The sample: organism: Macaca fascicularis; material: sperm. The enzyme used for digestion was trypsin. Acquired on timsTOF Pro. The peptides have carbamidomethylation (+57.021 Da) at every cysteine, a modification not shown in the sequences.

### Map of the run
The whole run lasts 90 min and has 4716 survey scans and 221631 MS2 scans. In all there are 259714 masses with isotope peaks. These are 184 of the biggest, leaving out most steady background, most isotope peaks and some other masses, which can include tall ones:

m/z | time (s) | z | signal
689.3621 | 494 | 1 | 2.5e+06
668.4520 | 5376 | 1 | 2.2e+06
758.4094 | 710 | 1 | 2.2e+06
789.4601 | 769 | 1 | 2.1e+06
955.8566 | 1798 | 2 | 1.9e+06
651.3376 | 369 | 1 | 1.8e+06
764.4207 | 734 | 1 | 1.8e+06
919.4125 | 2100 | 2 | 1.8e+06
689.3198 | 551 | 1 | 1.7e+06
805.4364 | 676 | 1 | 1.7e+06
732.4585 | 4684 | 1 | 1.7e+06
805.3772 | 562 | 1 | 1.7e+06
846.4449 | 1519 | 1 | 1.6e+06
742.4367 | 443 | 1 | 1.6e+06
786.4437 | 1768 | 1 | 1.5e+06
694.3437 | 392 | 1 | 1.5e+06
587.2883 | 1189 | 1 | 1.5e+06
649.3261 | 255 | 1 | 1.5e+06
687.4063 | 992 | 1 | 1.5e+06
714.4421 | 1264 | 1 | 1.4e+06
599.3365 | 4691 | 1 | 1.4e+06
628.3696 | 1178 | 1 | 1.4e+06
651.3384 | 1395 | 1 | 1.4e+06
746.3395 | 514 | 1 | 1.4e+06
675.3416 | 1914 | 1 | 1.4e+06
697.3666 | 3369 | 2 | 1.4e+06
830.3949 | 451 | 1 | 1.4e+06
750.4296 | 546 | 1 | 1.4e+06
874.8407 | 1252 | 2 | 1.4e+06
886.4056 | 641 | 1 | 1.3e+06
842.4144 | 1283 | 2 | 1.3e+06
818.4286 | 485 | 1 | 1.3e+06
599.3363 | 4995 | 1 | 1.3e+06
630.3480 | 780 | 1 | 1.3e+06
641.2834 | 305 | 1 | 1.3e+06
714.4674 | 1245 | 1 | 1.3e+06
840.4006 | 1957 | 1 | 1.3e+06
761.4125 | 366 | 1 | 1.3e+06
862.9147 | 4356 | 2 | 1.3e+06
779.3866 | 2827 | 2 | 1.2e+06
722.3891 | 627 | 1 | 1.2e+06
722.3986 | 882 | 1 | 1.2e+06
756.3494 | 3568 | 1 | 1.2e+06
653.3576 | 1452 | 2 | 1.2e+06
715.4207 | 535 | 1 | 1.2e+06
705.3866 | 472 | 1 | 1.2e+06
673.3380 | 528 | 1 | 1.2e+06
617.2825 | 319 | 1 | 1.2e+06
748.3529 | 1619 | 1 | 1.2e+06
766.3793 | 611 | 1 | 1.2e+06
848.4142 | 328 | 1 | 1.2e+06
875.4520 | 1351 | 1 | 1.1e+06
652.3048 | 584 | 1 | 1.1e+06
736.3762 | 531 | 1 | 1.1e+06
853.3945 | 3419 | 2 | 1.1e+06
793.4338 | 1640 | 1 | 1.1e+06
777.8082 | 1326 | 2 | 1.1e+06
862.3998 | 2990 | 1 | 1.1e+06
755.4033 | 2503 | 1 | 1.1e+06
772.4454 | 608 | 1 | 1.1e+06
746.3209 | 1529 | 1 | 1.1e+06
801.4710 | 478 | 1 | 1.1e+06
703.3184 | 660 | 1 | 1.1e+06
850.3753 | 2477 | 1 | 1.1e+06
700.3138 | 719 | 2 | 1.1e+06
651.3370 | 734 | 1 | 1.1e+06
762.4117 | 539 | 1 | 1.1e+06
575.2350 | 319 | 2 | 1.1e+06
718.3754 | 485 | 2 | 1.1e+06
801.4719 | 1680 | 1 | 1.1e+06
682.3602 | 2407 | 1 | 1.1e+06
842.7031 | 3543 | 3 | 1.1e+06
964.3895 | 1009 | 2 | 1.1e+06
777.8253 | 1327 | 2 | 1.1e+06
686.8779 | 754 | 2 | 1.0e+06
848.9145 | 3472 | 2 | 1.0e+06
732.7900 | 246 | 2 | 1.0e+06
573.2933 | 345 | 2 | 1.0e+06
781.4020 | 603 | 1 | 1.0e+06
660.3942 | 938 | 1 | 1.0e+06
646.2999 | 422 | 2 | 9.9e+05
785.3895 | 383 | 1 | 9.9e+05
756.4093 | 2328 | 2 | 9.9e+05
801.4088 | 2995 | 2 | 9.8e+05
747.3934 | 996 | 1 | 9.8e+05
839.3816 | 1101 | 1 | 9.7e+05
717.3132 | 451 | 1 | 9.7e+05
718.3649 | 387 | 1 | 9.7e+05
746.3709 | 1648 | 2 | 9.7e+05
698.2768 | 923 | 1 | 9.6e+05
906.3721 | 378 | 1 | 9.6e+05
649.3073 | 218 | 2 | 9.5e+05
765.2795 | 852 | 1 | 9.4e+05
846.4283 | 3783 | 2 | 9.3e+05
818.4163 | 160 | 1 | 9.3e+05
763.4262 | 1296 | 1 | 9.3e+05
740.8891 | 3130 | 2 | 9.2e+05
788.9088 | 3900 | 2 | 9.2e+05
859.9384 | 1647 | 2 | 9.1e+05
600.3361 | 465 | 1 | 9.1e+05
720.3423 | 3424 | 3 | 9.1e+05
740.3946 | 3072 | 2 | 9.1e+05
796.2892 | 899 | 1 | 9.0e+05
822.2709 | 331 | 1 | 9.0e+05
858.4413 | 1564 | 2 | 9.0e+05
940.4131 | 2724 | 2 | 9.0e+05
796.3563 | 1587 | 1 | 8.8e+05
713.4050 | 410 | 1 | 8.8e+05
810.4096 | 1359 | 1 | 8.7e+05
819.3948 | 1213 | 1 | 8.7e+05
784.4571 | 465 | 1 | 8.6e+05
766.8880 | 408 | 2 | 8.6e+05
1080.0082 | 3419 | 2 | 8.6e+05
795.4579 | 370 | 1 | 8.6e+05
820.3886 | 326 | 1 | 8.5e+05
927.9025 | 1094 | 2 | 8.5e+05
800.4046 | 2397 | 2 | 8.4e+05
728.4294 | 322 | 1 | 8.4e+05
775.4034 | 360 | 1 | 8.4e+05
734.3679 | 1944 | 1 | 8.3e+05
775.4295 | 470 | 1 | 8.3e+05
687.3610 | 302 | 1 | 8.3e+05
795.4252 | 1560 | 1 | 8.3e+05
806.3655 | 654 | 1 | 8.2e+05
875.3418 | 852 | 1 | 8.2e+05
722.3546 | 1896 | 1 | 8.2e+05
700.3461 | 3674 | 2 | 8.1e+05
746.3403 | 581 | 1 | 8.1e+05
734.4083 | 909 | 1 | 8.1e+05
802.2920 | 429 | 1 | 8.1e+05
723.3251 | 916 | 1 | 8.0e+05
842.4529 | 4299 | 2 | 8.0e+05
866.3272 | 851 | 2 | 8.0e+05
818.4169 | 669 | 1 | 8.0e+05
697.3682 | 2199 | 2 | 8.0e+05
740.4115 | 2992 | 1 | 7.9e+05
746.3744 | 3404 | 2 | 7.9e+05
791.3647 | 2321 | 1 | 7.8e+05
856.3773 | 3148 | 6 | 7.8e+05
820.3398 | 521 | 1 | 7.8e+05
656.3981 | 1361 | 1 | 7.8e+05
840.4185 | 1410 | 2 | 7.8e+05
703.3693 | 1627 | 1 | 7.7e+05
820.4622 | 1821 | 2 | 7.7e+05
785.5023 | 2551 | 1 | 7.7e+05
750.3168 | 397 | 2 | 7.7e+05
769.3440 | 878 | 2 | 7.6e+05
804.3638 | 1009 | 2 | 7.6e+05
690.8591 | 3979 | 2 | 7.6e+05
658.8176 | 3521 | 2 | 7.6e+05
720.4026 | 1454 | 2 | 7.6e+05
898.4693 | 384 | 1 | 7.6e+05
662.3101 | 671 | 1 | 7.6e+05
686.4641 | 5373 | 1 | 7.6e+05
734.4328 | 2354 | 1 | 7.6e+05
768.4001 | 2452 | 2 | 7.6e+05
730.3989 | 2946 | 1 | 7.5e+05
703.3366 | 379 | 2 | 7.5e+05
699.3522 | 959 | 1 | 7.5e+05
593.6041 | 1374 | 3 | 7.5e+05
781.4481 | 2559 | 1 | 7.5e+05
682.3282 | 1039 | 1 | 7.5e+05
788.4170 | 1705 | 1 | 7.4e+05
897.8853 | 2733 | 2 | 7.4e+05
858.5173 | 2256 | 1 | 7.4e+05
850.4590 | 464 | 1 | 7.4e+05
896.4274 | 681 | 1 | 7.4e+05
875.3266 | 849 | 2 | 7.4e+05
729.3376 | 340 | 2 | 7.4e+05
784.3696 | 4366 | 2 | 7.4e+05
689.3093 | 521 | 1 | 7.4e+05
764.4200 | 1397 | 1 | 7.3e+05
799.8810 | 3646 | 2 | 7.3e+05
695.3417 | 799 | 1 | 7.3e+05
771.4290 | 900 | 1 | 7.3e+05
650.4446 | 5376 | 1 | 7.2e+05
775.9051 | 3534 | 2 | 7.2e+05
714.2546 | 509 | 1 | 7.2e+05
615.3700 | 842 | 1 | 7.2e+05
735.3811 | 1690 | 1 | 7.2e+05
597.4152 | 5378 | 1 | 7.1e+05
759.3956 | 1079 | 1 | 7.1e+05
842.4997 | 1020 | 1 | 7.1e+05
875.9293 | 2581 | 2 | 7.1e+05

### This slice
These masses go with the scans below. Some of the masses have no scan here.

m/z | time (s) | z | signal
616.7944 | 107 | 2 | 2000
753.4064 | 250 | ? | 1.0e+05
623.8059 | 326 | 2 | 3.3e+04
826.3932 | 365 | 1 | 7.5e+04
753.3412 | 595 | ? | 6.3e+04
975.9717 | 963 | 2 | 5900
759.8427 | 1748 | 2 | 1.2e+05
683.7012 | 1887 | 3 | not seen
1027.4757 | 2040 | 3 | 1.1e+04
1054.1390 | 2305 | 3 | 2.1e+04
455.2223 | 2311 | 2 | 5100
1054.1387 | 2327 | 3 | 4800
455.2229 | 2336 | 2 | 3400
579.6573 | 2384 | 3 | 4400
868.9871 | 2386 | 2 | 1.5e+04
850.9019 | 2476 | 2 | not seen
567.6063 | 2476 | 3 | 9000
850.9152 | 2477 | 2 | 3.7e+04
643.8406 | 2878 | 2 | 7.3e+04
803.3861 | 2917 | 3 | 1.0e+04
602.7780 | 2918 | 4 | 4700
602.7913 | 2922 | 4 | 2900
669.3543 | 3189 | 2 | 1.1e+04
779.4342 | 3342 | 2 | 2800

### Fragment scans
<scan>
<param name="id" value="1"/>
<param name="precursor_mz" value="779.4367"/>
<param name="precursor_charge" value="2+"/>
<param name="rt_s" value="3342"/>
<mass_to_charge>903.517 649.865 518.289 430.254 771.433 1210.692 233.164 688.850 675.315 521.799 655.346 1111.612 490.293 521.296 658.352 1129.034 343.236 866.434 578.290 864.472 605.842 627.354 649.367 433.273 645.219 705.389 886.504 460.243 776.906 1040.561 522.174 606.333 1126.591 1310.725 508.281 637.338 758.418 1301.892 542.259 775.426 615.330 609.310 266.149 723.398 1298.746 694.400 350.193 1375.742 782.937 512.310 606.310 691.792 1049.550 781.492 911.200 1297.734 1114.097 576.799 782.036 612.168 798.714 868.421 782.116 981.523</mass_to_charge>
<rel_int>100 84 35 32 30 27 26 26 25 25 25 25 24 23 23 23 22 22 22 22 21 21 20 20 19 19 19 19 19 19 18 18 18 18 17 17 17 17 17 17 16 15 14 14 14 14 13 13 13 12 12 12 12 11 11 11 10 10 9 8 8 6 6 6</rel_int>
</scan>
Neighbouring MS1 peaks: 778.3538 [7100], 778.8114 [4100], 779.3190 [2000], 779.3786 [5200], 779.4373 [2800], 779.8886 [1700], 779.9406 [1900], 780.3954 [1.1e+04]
Top candidate: FISVAHPNLFIATK [very strong]
Identified fragments:
- y8, 903.517
- y9, 1040.561
- y10, 1111.612
- y11, 1210.692
- y11 2+, 605.842
- y12, 1297.734
- y12 2+, 649.367
- b5, 518.289
- b6, 655.346
- b8, 866.434
- b10, 1126.591
- b12, 1310.725
- y8-NH3, 886.504
- b6-H2O, 637.338
- a2, 233.164
- a5, 490.293
- a6, 627.354
- y12 iso1, 1298.746

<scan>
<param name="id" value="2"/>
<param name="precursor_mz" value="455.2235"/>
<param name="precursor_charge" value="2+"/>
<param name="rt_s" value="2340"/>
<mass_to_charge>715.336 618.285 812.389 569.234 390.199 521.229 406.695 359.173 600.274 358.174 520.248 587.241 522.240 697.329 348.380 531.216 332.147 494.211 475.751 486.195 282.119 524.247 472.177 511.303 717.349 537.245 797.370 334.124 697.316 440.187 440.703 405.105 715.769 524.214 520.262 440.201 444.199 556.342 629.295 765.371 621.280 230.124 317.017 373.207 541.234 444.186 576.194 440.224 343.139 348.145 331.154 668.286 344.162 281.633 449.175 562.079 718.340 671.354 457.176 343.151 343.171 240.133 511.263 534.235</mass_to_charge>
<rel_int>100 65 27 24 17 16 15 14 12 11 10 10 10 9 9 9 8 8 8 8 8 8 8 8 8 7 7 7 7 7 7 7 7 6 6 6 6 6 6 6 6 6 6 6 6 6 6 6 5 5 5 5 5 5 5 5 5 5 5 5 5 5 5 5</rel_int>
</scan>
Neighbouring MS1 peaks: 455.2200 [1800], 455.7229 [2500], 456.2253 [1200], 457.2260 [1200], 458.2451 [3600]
Top candidate: PPPPMNEK [very strong]
Identified fragments:
- y3, 390.199
- y4, 521.229
- y5, 618.285
- y6, 715.336
- y6 2+, 358.174
- y7, 812.389
- y7 2+, 406.695
- b5, 520.262
- y5-H2O, 600.274
- y6-H2O, 697.329
- int(PMN), 343.139
- int(PMNE), 472.177
- int(PPPMN), 537.245
- int(PPMNE), 569.234

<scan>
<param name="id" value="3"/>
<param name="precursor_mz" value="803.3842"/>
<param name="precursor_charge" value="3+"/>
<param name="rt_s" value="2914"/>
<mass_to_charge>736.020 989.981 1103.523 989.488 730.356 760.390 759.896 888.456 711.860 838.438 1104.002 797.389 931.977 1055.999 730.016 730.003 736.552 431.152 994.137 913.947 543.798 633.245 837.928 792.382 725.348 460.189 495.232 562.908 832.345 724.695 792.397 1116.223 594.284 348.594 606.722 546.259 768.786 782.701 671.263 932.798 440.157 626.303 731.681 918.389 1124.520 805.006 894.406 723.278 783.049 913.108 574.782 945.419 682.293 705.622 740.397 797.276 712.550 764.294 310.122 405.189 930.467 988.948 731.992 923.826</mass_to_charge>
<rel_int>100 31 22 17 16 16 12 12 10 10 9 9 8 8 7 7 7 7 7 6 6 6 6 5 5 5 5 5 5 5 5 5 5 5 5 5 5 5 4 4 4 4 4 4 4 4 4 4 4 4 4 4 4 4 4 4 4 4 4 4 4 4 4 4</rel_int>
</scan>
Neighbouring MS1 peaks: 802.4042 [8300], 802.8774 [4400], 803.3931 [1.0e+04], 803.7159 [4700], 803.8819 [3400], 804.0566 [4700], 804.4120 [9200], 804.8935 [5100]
Top candidate: TTPMDSTGVPHILEHTVLCGSR [strong]
Identified fragments:
- y7, 792.397
- y13 2+, 759.896
- y15 2+, 837.928
- y16 2+, 888.456
- y17 2+, 931.977
- y18 2+, 989.488
- y20 2+, 1103.523
- y20 3+, 736.020
- b6, 633.245
- b11, 1124.520
- prec-H2O 3+, 797.389
- y18 2+ iso1, 989.981

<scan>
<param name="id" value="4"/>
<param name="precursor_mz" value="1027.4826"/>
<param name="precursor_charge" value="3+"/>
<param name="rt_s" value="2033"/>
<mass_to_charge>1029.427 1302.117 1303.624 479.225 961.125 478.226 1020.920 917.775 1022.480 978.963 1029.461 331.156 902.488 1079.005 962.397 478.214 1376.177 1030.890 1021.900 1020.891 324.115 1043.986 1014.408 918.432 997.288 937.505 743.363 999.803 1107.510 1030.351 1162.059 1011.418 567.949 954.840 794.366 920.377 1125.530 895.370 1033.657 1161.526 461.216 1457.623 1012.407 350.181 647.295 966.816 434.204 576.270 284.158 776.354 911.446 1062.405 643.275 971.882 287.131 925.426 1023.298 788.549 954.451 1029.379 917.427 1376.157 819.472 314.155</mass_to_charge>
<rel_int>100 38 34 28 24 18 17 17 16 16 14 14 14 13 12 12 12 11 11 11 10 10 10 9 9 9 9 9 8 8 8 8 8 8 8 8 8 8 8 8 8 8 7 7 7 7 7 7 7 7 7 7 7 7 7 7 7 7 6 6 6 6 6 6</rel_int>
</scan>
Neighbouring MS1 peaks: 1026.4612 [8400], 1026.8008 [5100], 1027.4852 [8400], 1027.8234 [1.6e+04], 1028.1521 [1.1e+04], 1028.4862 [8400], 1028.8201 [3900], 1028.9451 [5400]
Top candidate: TTQFPSVYAEPGAEQTEAVGDSSSKPATPK [weak]
Identified fragments:
- y9, 902.488
- y20 2+, 978.963
- y22 2+, 1079.005
- y26 2+, 1302.117
- b3, 331.156
- b4, 478.226
- b7-H2O, 743.363

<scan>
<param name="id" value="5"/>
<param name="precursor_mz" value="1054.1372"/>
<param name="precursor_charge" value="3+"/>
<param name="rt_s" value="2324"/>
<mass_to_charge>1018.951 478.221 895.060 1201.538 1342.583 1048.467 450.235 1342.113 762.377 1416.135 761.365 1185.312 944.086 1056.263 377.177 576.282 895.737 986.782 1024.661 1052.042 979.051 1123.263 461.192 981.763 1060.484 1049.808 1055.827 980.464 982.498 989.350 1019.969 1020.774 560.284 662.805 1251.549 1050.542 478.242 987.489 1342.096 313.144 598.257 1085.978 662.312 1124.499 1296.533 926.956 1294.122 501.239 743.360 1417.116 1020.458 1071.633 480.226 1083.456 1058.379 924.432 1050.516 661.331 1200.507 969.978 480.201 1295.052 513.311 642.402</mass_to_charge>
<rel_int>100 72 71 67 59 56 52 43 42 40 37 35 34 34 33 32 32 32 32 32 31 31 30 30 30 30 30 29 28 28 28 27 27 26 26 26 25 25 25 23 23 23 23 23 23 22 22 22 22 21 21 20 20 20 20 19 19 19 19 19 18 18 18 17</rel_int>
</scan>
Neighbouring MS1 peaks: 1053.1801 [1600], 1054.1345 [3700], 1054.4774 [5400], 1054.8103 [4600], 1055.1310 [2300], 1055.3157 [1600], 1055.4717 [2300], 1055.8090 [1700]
Top candidate: TTQFPSVYAEPGAEQTEAVGDSSS(+79.97)KPATPK [very weak]; else TTQFPSVYAEPGAEQTEAVGDSS(+79.97)SKPATPK [very weak]; else TTQFPSVYAEPGAEQTEAVGDS(+79.97)SSKPATPK [very weak]; else TTQFPSVYAEPGAEQTEAVGDSSSKPAT(+79.97)PK [very weak]
Identified fragments, assuming the first:
- y5, 513.311
- y13 2+, 662.805
- y20 2+, 1018.951
- y21 2+, 1083.456
- y23 2+, 1200.507
- y26 2+, 1342.113
- y27 3+, 944.086
- y28 3+, 986.782
- y29 3+, 1020.458
- b4, 478.221
- b6, 662.312
- b7, 761.365
- b8, 924.432
- b10, 1124.499
- y20-H3PO4 2+, 969.978
- b3-H2O, 313.144
- b4-NH3, 461.192
- b7-H2O, 743.360
- prec-NH3 3+, 1048.467
- int(TQF), 377.177

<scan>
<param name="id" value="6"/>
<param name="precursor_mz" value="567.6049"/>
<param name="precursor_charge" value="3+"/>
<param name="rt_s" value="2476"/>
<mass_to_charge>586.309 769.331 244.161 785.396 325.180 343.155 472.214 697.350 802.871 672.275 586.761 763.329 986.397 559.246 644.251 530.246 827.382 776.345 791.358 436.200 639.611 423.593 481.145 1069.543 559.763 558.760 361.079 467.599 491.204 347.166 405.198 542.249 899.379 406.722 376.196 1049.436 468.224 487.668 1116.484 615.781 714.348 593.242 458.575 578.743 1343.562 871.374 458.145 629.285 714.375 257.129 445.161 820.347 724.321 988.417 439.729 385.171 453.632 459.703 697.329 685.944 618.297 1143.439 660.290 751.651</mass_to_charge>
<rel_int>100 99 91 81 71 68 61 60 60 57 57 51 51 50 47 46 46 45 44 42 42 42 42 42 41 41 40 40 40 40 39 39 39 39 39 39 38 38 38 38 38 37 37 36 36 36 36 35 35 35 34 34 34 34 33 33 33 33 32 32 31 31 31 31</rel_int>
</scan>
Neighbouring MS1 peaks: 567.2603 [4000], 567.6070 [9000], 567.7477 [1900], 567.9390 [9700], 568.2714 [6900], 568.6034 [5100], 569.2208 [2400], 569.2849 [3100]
Top candidate: PNIFCHFAQGIGDPK [strong]
Identified fragments:
- y2, 244.161
- y6, 586.309
- y7, 714.375
- y8, 785.396
- y10, 1069.543
- b3, 325.180
- b6, 769.331
- b6 2+, 385.171
- b10 2+, 586.761
- y7-NH3, 697.350
- b7-NH3, 899.379

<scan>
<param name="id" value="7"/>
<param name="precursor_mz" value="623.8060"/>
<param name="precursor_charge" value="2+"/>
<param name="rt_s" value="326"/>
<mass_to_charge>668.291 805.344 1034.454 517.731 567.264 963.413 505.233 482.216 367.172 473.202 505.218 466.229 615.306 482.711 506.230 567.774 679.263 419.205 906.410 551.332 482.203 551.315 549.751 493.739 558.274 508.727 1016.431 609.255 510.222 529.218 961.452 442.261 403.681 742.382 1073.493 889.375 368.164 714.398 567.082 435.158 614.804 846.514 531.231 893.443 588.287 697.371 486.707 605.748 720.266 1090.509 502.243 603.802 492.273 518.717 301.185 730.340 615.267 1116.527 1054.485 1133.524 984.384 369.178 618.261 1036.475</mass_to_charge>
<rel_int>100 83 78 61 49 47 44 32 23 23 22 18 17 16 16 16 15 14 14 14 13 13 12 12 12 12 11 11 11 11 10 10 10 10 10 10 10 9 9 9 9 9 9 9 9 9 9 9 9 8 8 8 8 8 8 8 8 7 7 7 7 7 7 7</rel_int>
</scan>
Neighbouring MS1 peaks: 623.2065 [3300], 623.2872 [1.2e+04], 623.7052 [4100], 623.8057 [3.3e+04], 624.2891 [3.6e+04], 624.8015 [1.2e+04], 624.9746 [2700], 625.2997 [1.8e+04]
Top candidate: IVAGTHYSQDR [very strong]
Identified fragments:
- y4, 505.233
- y5, 668.291
- y6, 805.344
- y7, 906.410
- y8, 963.413
- y8 2+, 482.216
- y9, 1034.454
- y9 2+, 517.731
- y10, 1133.524
- y10 2+, 567.264
- b5, 442.261
- b7, 742.382
- y7-NH3, 889.375
- y8-H2O 2+, 473.202
- y9-H2O, 1016.431
- y9-H2O 2+, 508.727
- b10-H2O, 1054.485
- prec-H2O 2+, 614.804

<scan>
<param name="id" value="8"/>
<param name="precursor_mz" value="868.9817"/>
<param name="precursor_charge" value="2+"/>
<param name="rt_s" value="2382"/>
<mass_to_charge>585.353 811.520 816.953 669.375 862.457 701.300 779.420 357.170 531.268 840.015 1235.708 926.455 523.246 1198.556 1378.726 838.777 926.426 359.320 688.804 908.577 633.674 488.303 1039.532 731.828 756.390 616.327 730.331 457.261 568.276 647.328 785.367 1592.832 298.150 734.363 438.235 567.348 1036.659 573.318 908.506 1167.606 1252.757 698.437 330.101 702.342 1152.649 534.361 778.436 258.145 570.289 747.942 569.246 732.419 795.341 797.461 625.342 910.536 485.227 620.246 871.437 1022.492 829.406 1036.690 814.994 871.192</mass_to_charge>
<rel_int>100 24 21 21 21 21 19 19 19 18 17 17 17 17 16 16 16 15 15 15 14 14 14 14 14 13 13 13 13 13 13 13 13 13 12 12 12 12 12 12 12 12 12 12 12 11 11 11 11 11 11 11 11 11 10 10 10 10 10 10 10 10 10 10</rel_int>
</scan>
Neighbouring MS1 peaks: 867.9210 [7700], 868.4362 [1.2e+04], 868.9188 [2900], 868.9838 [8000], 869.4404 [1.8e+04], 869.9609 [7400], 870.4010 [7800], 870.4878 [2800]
Top candidate: NELQTDKPIIPLVEK [very strong]
Identified fragments:
- y4, 488.303
- y5, 585.353
- y6, 698.437
- y7, 811.520
- y8, 908.577
- y9, 1036.690
- y11, 1252.757
- b3, 357.170
- b4, 485.227
- b6, 701.300
- b7, 829.406
- b8, 926.455
- b9, 1039.532
- b10, 1152.649
- b11 2+, 625.342
- y2-H2O, 258.145
- y5-H2O, 567.348
- y11-NH3, 1235.708
- b5-H2O, 568.276
- b5-NH3, 569.246
- b9-NH3, 1022.492
- b11-H2O 2+, 616.327
- int(PIIPL), 534.361

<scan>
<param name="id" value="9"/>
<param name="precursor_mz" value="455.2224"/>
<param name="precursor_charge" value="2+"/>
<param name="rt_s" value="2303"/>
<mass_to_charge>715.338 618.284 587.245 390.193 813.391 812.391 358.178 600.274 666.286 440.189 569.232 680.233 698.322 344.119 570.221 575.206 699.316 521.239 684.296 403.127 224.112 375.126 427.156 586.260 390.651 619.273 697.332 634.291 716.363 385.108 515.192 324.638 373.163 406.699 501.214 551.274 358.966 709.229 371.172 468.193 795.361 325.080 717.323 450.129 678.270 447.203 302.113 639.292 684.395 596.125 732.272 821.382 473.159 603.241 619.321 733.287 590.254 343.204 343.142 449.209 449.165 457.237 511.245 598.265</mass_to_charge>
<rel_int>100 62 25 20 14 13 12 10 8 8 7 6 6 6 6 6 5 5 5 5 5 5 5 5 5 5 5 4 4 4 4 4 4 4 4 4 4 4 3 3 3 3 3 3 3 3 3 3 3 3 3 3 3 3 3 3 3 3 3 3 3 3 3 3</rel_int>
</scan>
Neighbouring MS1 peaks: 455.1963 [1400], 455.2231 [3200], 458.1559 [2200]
Same precursor as scan 2. Shared peaks include that scan's y3, y4, y5, y6, y6 2+, y7 and y7 2+.
Top candidate: PPPPMNEK [very strong]
Identified fragments:
- y3, 390.193
- y4, 521.239
- y5, 618.284
- y6, 715.338
- y6 2+, 358.178
- y7, 812.391
- y7 2+, 406.699
- b6, 634.291
- y3-NH3, 373.163
- y5-H2O, 600.274
- y6-H2O, 697.332
- y6-NH3, 698.322
- y7-NH3, 795.361
- int(PMN), 343.142
- int(PPMNE), 569.232
- int(PPPMNE), 666.286

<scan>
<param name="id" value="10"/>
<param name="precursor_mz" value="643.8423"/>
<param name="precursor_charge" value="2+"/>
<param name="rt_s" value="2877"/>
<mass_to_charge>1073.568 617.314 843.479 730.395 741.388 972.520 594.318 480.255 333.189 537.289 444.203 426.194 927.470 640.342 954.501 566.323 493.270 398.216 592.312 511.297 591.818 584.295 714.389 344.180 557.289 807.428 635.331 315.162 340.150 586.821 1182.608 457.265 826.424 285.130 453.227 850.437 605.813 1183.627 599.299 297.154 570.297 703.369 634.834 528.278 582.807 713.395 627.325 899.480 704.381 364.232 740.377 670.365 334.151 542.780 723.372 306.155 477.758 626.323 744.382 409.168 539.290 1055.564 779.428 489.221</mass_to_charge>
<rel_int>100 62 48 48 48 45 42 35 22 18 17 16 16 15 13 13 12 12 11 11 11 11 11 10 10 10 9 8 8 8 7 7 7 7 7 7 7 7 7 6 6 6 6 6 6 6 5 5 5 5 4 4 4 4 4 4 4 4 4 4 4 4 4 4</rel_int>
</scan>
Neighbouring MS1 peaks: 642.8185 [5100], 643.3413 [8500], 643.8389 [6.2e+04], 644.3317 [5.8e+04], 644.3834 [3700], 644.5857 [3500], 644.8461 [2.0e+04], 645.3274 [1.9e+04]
Top candidate: NVTEIIHFWK [very strong]
Identified fragments:
- y2, 333.189
- y3, 480.255
- y4, 617.314
- y5, 730.395
- y6, 843.479
- y7, 972.520
- y8, 1073.568
- y8 2+, 537.289
- y9 2+, 586.821
- b3, 315.162
- b4, 444.203
- b5, 557.289
- b6, 670.365
- b7, 807.428
- b8, 954.501
- y4-H2O, 599.299
- y8-H2O, 1055.564
- y8-H2O 2+, 528.278
- b3-H2O, 297.154
- b4-H2O, 426.194
- a7, 779.428
- prec-H2O 2+, 634.834
- prec-NH3 2+, 635.331
- int(HF), 285.130
- int(FW-CO), 306.155
- int(FW), 334.151
- int(TEI), 344.180
- int(IIH), 364.232
- int(IHF), 398.216
- int(TEII), 457.265
- int(EIIH), 493.270
- int(IIHF), 511.297
- int(IHFW), 584.295

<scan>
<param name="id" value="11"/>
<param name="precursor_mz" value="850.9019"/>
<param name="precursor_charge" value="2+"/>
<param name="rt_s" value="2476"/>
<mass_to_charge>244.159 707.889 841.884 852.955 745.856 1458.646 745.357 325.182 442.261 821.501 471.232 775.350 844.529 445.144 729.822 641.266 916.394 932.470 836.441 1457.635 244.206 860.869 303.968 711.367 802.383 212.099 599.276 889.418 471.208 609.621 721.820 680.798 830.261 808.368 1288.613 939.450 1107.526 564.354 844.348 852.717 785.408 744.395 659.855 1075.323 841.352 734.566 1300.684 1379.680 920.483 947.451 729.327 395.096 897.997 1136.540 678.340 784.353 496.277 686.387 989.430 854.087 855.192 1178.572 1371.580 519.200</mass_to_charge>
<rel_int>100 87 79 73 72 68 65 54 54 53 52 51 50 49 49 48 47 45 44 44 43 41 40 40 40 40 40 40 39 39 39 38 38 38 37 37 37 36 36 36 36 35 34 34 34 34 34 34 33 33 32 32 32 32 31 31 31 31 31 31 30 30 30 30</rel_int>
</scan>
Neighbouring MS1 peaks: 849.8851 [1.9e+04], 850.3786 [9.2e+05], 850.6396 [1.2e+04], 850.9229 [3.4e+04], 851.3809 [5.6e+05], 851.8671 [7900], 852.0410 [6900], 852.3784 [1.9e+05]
The same neutral mass as scan 6, at another charge and at about the same time. The peaks in common include that scan's b3, y2 and y8.
Top candidate: PNIFCHFAQGIGDPK [moderate]
Identified fragments:
- y2, 244.159
- y8, 785.408
- y9, 932.470
- y13 2+, 745.357
- y14 2+, 802.383
- b2, 212.099
- b3, 325.182
- b7, 916.394
- b13, 1457.635
- b13 2+, 729.327
- prec-H2O 2+, 841.884
- b13 2+ iso1, 729.822
- y13 2+ iso1, 745.856
- b13 iso1, 1458.646

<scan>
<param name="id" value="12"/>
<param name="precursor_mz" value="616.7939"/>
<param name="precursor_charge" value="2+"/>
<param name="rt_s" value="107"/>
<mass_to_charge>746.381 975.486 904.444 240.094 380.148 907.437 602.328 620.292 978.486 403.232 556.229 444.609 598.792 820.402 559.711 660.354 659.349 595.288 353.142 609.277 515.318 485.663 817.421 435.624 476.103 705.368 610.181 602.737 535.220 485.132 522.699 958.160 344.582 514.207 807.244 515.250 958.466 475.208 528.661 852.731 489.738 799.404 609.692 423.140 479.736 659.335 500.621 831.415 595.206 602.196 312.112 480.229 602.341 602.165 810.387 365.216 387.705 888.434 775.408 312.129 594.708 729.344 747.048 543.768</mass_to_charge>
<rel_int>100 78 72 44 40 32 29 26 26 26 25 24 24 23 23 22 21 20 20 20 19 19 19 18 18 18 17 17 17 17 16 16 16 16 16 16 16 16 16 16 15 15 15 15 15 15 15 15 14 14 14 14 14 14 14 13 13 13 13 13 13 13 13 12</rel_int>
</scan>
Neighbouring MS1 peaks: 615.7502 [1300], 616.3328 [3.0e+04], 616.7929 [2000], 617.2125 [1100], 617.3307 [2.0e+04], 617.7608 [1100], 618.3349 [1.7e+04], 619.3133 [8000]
Top candidate: EQASASGAQK(+43.01)GR [strong]
Identified fragments:
- y3, 403.232
- y5, 602.341
- y6, 659.349
- y7, 746.381
- y8, 817.421
- y9, 904.444
- y10, 975.486
- y7-NH3, 729.344
- y8-H2O, 799.404
- y10-NH3, 958.466
- y10-NH3 2+, 479.736
- y11-NH3 2+, 543.768
- b2-H2O, 240.094
- b3-NH3, 312.112
- b6-H2O, 556.229

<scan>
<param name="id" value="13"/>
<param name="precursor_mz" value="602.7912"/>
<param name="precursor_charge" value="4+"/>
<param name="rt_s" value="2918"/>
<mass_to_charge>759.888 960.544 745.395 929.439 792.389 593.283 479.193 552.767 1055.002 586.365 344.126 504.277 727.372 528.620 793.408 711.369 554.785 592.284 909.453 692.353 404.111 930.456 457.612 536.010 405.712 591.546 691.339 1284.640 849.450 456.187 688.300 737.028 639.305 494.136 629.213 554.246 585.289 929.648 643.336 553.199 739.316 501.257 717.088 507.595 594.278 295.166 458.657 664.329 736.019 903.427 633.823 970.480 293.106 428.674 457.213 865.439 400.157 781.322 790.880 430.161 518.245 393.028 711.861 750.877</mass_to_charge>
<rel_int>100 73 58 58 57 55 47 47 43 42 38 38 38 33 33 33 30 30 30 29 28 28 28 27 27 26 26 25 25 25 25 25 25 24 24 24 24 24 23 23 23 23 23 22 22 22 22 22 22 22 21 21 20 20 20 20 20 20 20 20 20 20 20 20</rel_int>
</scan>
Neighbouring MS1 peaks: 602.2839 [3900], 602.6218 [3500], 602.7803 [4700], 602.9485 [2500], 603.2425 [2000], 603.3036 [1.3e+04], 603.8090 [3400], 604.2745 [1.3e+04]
The same neutral mass as scan 3, at another charge and at about the same time. The peaks in common include scan 3's y7, y13 2+ and y20 3+.
Top candidate: TTPMDSTGVPHILEHTVLCGSR [strong]
Identified fragments:
- y4, 479.193
- y5, 592.284
- y6, 691.339
- y7, 792.389
- y8, 929.439
- y11, 1284.640
- y12 2+, 711.369
- y13 2+, 759.888
- y19 2+, 1055.002
- y20 3+, 736.019
- y11-H2O 2+, 633.823
- y13-H2O 2+, 750.877

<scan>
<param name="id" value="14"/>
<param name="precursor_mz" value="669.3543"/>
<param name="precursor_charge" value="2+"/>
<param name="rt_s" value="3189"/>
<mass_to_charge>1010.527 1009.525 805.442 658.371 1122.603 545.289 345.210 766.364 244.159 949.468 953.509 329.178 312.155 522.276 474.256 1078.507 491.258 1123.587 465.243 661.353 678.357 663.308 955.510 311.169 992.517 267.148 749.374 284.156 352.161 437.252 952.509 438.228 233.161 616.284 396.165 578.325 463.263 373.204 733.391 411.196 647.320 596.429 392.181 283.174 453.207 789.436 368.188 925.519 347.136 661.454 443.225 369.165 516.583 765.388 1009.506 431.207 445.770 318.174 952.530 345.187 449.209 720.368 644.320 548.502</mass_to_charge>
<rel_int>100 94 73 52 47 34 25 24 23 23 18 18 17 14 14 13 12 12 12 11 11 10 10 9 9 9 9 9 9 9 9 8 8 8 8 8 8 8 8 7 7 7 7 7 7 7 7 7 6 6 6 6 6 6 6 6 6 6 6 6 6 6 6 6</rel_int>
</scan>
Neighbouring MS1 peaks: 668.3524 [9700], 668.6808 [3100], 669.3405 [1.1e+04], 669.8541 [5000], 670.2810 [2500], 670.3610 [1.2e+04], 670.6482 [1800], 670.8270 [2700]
Top candidate: NTLGFFIAETPK [very strong]
Identified fragments:
- y2, 244.159
- y3, 345.210
- y4, 474.256
- y5, 545.289
- y6, 658.371
- y7, 805.442
- y8, 952.509
- y9, 1009.525
- y10, 1122.603
- b3, 329.178
- b3-H2O, 311.169
- b3-NH3, 312.155
- b4-H2O, 368.188
- b6-NH3, 663.308
- int(GFF), 352.161
- int(LGFF), 465.243
- y9 iso1, 1010.527

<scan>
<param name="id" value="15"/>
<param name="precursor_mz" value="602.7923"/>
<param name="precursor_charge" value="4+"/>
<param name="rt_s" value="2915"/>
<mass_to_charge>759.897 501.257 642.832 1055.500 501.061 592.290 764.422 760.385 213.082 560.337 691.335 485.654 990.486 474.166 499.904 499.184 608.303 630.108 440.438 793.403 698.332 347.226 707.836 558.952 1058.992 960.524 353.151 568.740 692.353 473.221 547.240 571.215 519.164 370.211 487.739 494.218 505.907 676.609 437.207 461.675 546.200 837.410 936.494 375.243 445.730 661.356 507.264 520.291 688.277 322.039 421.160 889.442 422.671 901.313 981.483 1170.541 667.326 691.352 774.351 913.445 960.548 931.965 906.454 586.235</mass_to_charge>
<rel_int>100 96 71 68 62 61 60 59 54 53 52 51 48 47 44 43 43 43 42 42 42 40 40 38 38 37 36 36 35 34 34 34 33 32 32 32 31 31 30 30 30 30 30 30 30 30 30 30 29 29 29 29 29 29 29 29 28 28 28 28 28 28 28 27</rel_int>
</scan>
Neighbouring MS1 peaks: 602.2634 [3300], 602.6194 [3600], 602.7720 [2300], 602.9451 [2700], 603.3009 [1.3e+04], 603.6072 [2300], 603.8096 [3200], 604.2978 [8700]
The same precursor as scan 13 and at about the same time. The peaks in common include scan 13's y5, y6 and y13 2+.
Top candidate: TTPMDSTGVPHILEHTVLCGSR [strong]
Identified fragments:
- y5, 592.290
- y6, 691.352
- y11 2+, 642.832
- y13 2+, 759.897
- y15 3+, 558.952
- y17 2+, 931.965

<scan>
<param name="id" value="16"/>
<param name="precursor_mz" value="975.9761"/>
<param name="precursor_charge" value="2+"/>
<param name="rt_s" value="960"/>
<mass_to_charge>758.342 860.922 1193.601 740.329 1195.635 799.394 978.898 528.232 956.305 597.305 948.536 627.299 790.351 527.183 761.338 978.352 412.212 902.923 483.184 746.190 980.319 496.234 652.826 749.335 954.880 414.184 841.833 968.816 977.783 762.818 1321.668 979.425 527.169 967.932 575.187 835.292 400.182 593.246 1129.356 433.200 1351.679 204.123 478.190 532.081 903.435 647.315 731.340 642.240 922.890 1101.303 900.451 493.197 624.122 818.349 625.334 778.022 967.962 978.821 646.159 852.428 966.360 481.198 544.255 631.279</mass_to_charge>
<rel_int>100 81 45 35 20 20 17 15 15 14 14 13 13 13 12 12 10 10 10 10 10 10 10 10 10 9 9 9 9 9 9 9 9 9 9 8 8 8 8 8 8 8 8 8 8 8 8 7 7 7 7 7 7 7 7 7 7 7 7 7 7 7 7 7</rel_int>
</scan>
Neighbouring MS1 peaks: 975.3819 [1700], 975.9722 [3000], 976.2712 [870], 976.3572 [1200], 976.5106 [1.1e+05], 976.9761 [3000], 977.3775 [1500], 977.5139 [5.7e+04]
Top candidate: VMPSQSQPPVTPSQSQPR [strong]
Identified fragments:
- y7, 799.394
- y8, 900.451
- y11, 1193.601
- y11 2+, 597.305
- y12, 1321.668
- y16 2+, 860.922
- b7, 758.342
- y12-NH3 2+, 652.826
- b7-H2O, 740.329
- int(PSQSQ), 528.232

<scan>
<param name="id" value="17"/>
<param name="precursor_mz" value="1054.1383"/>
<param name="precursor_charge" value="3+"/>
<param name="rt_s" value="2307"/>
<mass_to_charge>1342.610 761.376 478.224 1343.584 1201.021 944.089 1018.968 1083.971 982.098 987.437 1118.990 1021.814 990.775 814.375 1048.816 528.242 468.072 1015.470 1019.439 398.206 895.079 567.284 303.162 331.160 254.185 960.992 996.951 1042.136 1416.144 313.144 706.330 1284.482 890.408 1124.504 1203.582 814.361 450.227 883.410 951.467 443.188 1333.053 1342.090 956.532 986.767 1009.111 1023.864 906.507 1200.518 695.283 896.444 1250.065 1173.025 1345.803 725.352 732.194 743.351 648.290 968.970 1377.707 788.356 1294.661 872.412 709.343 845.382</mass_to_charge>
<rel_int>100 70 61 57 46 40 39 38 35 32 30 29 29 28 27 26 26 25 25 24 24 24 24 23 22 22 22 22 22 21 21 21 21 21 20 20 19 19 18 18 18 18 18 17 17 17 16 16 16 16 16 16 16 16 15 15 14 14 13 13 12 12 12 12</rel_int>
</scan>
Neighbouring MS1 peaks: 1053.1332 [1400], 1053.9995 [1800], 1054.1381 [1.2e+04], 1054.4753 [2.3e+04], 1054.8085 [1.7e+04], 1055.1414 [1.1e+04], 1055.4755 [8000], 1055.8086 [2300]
Top candidate: TTQFPSVYAEPGAEQTEAVGDSSS(+79.97)KPATPK [very weak]; else TTQFPSVYAEPGAEQT(+79.97)EAVGDSSSKPATPK [very weak]; else TTQFPSVYAEPGAEQTEAVGDSSSKPAT(+79.97)PK [very weak]; else TTQFPSVYAEPGAEQTEAVGDSS(+79.97)SKPATPK [very weak]
Identified fragments, assuming the first:
- y20 2+, 1018.968
- y22 2+, 1118.990
- y23 2+, 1200.518
- y24 2+, 1250.065
- y26 2+, 1342.090
- y27 3+, 944.089
- b3, 331.160
- b4, 478.224
- b7, 761.376
- b10, 1124.504
- b3-H2O, 313.144
- b7-H2O, 743.351
- b11-H2O, 1203.582
- a3, 303.162
- a4, 450.227
- y23 2+ iso1, 1201.021

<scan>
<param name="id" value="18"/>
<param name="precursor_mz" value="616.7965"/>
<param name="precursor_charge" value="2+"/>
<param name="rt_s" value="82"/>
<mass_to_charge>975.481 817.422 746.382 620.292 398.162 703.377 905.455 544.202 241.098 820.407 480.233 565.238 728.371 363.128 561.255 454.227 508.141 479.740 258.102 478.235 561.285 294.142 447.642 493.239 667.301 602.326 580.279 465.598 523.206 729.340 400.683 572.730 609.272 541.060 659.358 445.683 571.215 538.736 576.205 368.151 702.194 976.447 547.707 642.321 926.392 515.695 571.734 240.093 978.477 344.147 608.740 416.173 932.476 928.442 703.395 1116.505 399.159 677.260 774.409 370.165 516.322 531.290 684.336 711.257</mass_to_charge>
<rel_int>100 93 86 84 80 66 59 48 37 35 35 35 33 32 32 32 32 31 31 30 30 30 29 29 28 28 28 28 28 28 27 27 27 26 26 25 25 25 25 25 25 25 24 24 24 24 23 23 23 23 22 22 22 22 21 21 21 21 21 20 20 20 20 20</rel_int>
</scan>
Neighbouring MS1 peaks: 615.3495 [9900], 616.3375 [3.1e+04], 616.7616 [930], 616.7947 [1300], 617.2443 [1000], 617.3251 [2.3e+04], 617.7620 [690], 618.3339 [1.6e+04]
The same precursor as scan 12 and at about the same time. Recurring here: that scan's y6, y7, y8 and y10.
Top candidate: EQASASGAQK(+43.01)GR [strong]
Identified fragments:
- y4, 531.290
- y5, 602.326
- y6, 659.358
- y7, 746.382
- y8, 817.422
- y10, 975.481
- b2, 258.102
- b4, 416.173
- y6-NH3, 642.321
- y7-H2O, 728.371
- y10-NH3 2+, 479.740
- b2-H2O, 240.093
- b4-H2O, 398.162
- b4-NH3, 399.159

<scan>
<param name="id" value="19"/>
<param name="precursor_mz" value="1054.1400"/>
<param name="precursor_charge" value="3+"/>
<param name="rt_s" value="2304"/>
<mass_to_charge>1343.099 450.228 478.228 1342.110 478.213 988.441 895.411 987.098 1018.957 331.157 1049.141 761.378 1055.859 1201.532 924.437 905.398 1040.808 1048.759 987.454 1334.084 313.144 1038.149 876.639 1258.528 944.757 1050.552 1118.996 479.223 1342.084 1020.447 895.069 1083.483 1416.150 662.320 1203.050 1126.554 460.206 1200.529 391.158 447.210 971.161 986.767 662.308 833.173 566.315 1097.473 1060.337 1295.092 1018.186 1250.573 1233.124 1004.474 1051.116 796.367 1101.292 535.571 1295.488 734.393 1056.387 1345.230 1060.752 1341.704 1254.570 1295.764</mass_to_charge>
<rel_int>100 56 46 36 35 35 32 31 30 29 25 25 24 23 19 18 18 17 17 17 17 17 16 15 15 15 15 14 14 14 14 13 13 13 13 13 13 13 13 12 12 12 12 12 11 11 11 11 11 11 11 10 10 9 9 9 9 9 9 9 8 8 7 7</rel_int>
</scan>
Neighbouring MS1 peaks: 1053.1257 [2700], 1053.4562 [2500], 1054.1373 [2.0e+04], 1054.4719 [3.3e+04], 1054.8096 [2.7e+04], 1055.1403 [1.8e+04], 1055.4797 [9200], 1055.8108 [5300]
Top candidate: TTQFPSVYAEPGAEQTEAVGDSSS(+79.97)KPATPK [very weak]; else TTQFPSVYAEPGAEQTEAVGDSS(+79.97)SKPATPK [very weak]; else TTQFPSVYAEPGAEQTEAVGDSSSKPAT(+79.97)PK [very weak]; else TTQFPSVYAEPGAEQTEAVGDS(+79.97)SSKPATPK [very weak]
Identified fragments, assuming the first:
- y8, 895.411
- y10, 1097.473
- y20 2+, 1018.957
- y21 2+, 1083.483
- y22 2+, 1118.996
- y23 2+, 1200.529
- y26 2+, 1342.110
- b3, 331.157
- b4, 478.228
- b6, 662.320
- b7, 761.378
- b8, 924.437
- b3-H2O, 313.144

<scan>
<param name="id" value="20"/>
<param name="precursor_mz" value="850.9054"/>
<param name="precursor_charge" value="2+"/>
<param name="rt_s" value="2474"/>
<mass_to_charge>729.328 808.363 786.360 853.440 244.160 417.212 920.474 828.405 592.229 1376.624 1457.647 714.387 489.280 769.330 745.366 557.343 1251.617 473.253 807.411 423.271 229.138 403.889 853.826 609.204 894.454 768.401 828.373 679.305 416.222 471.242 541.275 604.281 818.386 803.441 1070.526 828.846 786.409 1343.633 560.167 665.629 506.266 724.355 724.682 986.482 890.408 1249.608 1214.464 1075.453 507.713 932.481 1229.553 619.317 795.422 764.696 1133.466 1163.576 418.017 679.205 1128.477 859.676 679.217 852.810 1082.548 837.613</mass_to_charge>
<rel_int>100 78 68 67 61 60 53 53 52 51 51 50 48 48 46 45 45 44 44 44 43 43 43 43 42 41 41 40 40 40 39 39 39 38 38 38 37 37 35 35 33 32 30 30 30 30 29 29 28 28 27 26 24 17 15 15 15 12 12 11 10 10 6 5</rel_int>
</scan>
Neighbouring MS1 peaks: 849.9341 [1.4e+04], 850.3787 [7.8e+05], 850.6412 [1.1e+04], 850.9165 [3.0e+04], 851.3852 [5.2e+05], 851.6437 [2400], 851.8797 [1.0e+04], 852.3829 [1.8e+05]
Same neutral mass as scan 6, at another charge and at about the same time. Shared peaks include scan 6's b6, y2 and y7.
Top candidate: PNIFCHFAQGIGDPK [very strong]
Identified fragments:
- y2, 244.160
- y4, 416.222
- y7, 714.387
- y9, 932.481
- y11, 1229.553
- y12, 1376.624
- y13 2+, 745.366
- b6, 769.330
- b13, 1457.647
- b13 2+, 729.328
- y8-NH3, 768.401
- int(FCHF), 592.229

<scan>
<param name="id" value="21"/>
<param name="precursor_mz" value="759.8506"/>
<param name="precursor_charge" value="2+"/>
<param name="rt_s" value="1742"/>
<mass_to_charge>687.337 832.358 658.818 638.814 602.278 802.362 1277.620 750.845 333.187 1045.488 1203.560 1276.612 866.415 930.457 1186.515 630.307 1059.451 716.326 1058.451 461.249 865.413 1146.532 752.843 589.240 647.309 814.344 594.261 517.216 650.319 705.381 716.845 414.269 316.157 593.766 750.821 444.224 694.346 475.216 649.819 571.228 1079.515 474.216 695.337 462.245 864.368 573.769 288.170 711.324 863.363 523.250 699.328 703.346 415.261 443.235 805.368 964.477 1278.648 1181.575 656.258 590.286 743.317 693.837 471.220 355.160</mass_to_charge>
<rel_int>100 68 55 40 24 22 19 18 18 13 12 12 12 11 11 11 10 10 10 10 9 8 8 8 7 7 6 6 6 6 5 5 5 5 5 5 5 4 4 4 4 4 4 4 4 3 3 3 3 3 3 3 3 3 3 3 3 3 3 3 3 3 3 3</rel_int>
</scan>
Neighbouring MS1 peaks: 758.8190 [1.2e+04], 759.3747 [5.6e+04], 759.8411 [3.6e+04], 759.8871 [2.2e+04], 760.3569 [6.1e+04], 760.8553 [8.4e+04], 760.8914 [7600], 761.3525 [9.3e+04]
Top candidate: SDIGTDKDPEQWK [very strong]
Identified fragments:
- y2, 333.187
- y3, 461.249
- y4, 590.286
- y5, 687.337
- y6, 802.362
- y7, 930.457
- y8, 1045.488
- y8 2+, 523.250
- y9, 1146.532
- y9 2+, 573.769
- y10, 1203.560
- y10 2+, 602.278
- y11 2+, 658.818
- y12 2+, 716.326
- b5, 474.216
- b6, 589.240
- b8, 832.358
- b10, 1058.451
- b11, 1186.515
- b11 2+, 593.766
- y2-NH3, 316.157
- y3-H2O, 443.235
- y3-NH3, 444.224
- y11-H2O 2+, 649.819
- y11-NH3 2+, 650.319
- b4-H2O, 355.160
- b6-H2O, 571.228
- b7-H2O, 699.328
- b8-H2O, 814.344
- prec-H2O 2+, 750.845
- b11 2+ iso1, 594.261
- b10 iso1, 1059.451

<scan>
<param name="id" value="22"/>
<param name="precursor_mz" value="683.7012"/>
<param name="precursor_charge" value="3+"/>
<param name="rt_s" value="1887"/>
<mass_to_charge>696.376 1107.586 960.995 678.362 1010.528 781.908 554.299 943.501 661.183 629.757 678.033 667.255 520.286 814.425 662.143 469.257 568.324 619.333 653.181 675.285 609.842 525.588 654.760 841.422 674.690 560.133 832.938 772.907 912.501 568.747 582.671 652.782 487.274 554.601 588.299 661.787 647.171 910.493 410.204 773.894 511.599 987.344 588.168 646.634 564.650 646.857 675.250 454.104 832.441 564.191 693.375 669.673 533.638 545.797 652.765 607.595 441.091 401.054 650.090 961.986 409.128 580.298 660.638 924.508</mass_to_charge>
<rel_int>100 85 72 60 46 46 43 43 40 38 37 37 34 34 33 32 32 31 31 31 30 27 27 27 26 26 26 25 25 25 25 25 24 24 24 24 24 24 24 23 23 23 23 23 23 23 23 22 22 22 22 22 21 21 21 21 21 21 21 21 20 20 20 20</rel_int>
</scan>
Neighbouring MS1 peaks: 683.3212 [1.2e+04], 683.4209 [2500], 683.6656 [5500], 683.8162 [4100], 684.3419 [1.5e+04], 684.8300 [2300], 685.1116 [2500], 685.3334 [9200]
Top candidate: KGSLTPTEKPTNVQVFFR [very strong]
Identified fragments:
- y3, 469.257
- y4, 568.324
- y5, 696.376
- y8, 1010.528
- y9, 1107.586
- y9 2+, 554.299
- y13 2+, 781.908
- y14 2+, 832.441
- y17 2+, 960.995
- b5, 487.274
- b8, 814.425
- b10 2+, 520.286
- y9-NH3 2+, 545.797
- y10-NH3 2+, 609.842
- y13-H2O 2+, 772.907
- b9-H2O, 924.508
- b12-NH3 2+, 619.333
- prec-NH3 3+, 678.033
- prec-NH3 3+ iso1, 678.362
- y14 2+ iso1, 832.938

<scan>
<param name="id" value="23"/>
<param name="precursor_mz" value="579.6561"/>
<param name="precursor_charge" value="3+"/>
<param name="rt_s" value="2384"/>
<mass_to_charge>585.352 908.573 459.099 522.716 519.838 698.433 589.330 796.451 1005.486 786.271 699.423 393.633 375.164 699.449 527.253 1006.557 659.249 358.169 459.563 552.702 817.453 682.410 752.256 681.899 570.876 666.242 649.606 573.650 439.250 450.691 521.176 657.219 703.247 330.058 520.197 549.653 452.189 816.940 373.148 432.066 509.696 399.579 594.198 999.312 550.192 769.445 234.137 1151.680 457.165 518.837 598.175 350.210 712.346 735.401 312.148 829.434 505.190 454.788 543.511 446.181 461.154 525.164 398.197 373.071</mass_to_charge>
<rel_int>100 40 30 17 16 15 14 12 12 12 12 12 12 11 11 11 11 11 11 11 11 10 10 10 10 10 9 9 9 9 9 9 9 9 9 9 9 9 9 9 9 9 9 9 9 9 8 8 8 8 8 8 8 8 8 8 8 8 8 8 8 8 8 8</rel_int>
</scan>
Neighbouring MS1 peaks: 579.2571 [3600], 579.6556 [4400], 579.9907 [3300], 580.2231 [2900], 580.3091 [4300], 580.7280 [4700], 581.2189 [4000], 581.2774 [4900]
The same neutral mass as scan 8, in a different charge state and at about the same time. Recurring here: scan 8's y5, y6 and y8.
Top candidate: NELQTDKPIIPLVEK [strong]
Identified fragments:
- y5, 585.352
- y6, 698.433
- y8, 908.573
- y8 2+, 454.788
- y9 2+, 518.837
- y10, 1151.680
- y12-H2O 2+, 681.899
- prec-H2O 3+, 573.650
- int(PLVE), 439.250

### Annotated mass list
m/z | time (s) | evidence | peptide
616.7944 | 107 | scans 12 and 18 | EQASASGAQK(+43.01)GR
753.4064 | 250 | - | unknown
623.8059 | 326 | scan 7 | IVAGTHYSQDR
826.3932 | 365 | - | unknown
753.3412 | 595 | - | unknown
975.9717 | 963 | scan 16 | VMPSQSQPPVTPSQSQPR
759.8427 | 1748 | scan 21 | SDIGTDKDPEQWK
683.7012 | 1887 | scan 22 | KGSLTPTEKPTNVQVFFR
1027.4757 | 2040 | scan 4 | TTQFPSVYAEPGAEQTEAVGDSSSKPATPK (uncertain)
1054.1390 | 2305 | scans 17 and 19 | TTQFPSVYAEPGAEQTEAVGDSSS(+79.97)KPATPK (site uncertain)
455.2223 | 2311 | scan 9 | PPPPMNEK
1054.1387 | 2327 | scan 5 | TTQFPSVYAEPGAEQTEAVGDSSS(+79.97)KPATPK (only a guess)
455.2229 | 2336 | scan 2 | PPPPMNEK
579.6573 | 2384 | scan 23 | NELQTDKPIIPLVEK
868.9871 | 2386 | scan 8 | NELQTDKPIIPLVEK
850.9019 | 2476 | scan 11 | PNIFCHFAQGIGDPK (uncertain)
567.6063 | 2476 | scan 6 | PNIFCHFAQGIGDPK
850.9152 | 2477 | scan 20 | PNIFCHFAQGIGDPK
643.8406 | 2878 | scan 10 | NVTEIIHFWK
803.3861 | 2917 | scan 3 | TTPMDSTGVPHILEHTVLCGSR
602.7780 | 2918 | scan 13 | TTPMDSTGVPHILEHTVLCGSR
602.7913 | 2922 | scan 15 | TTPMDSTGVPHILEHTVLCGSR
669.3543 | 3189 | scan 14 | NTLGFFIAETPK
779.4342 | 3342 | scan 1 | FISVAHPNLFIATK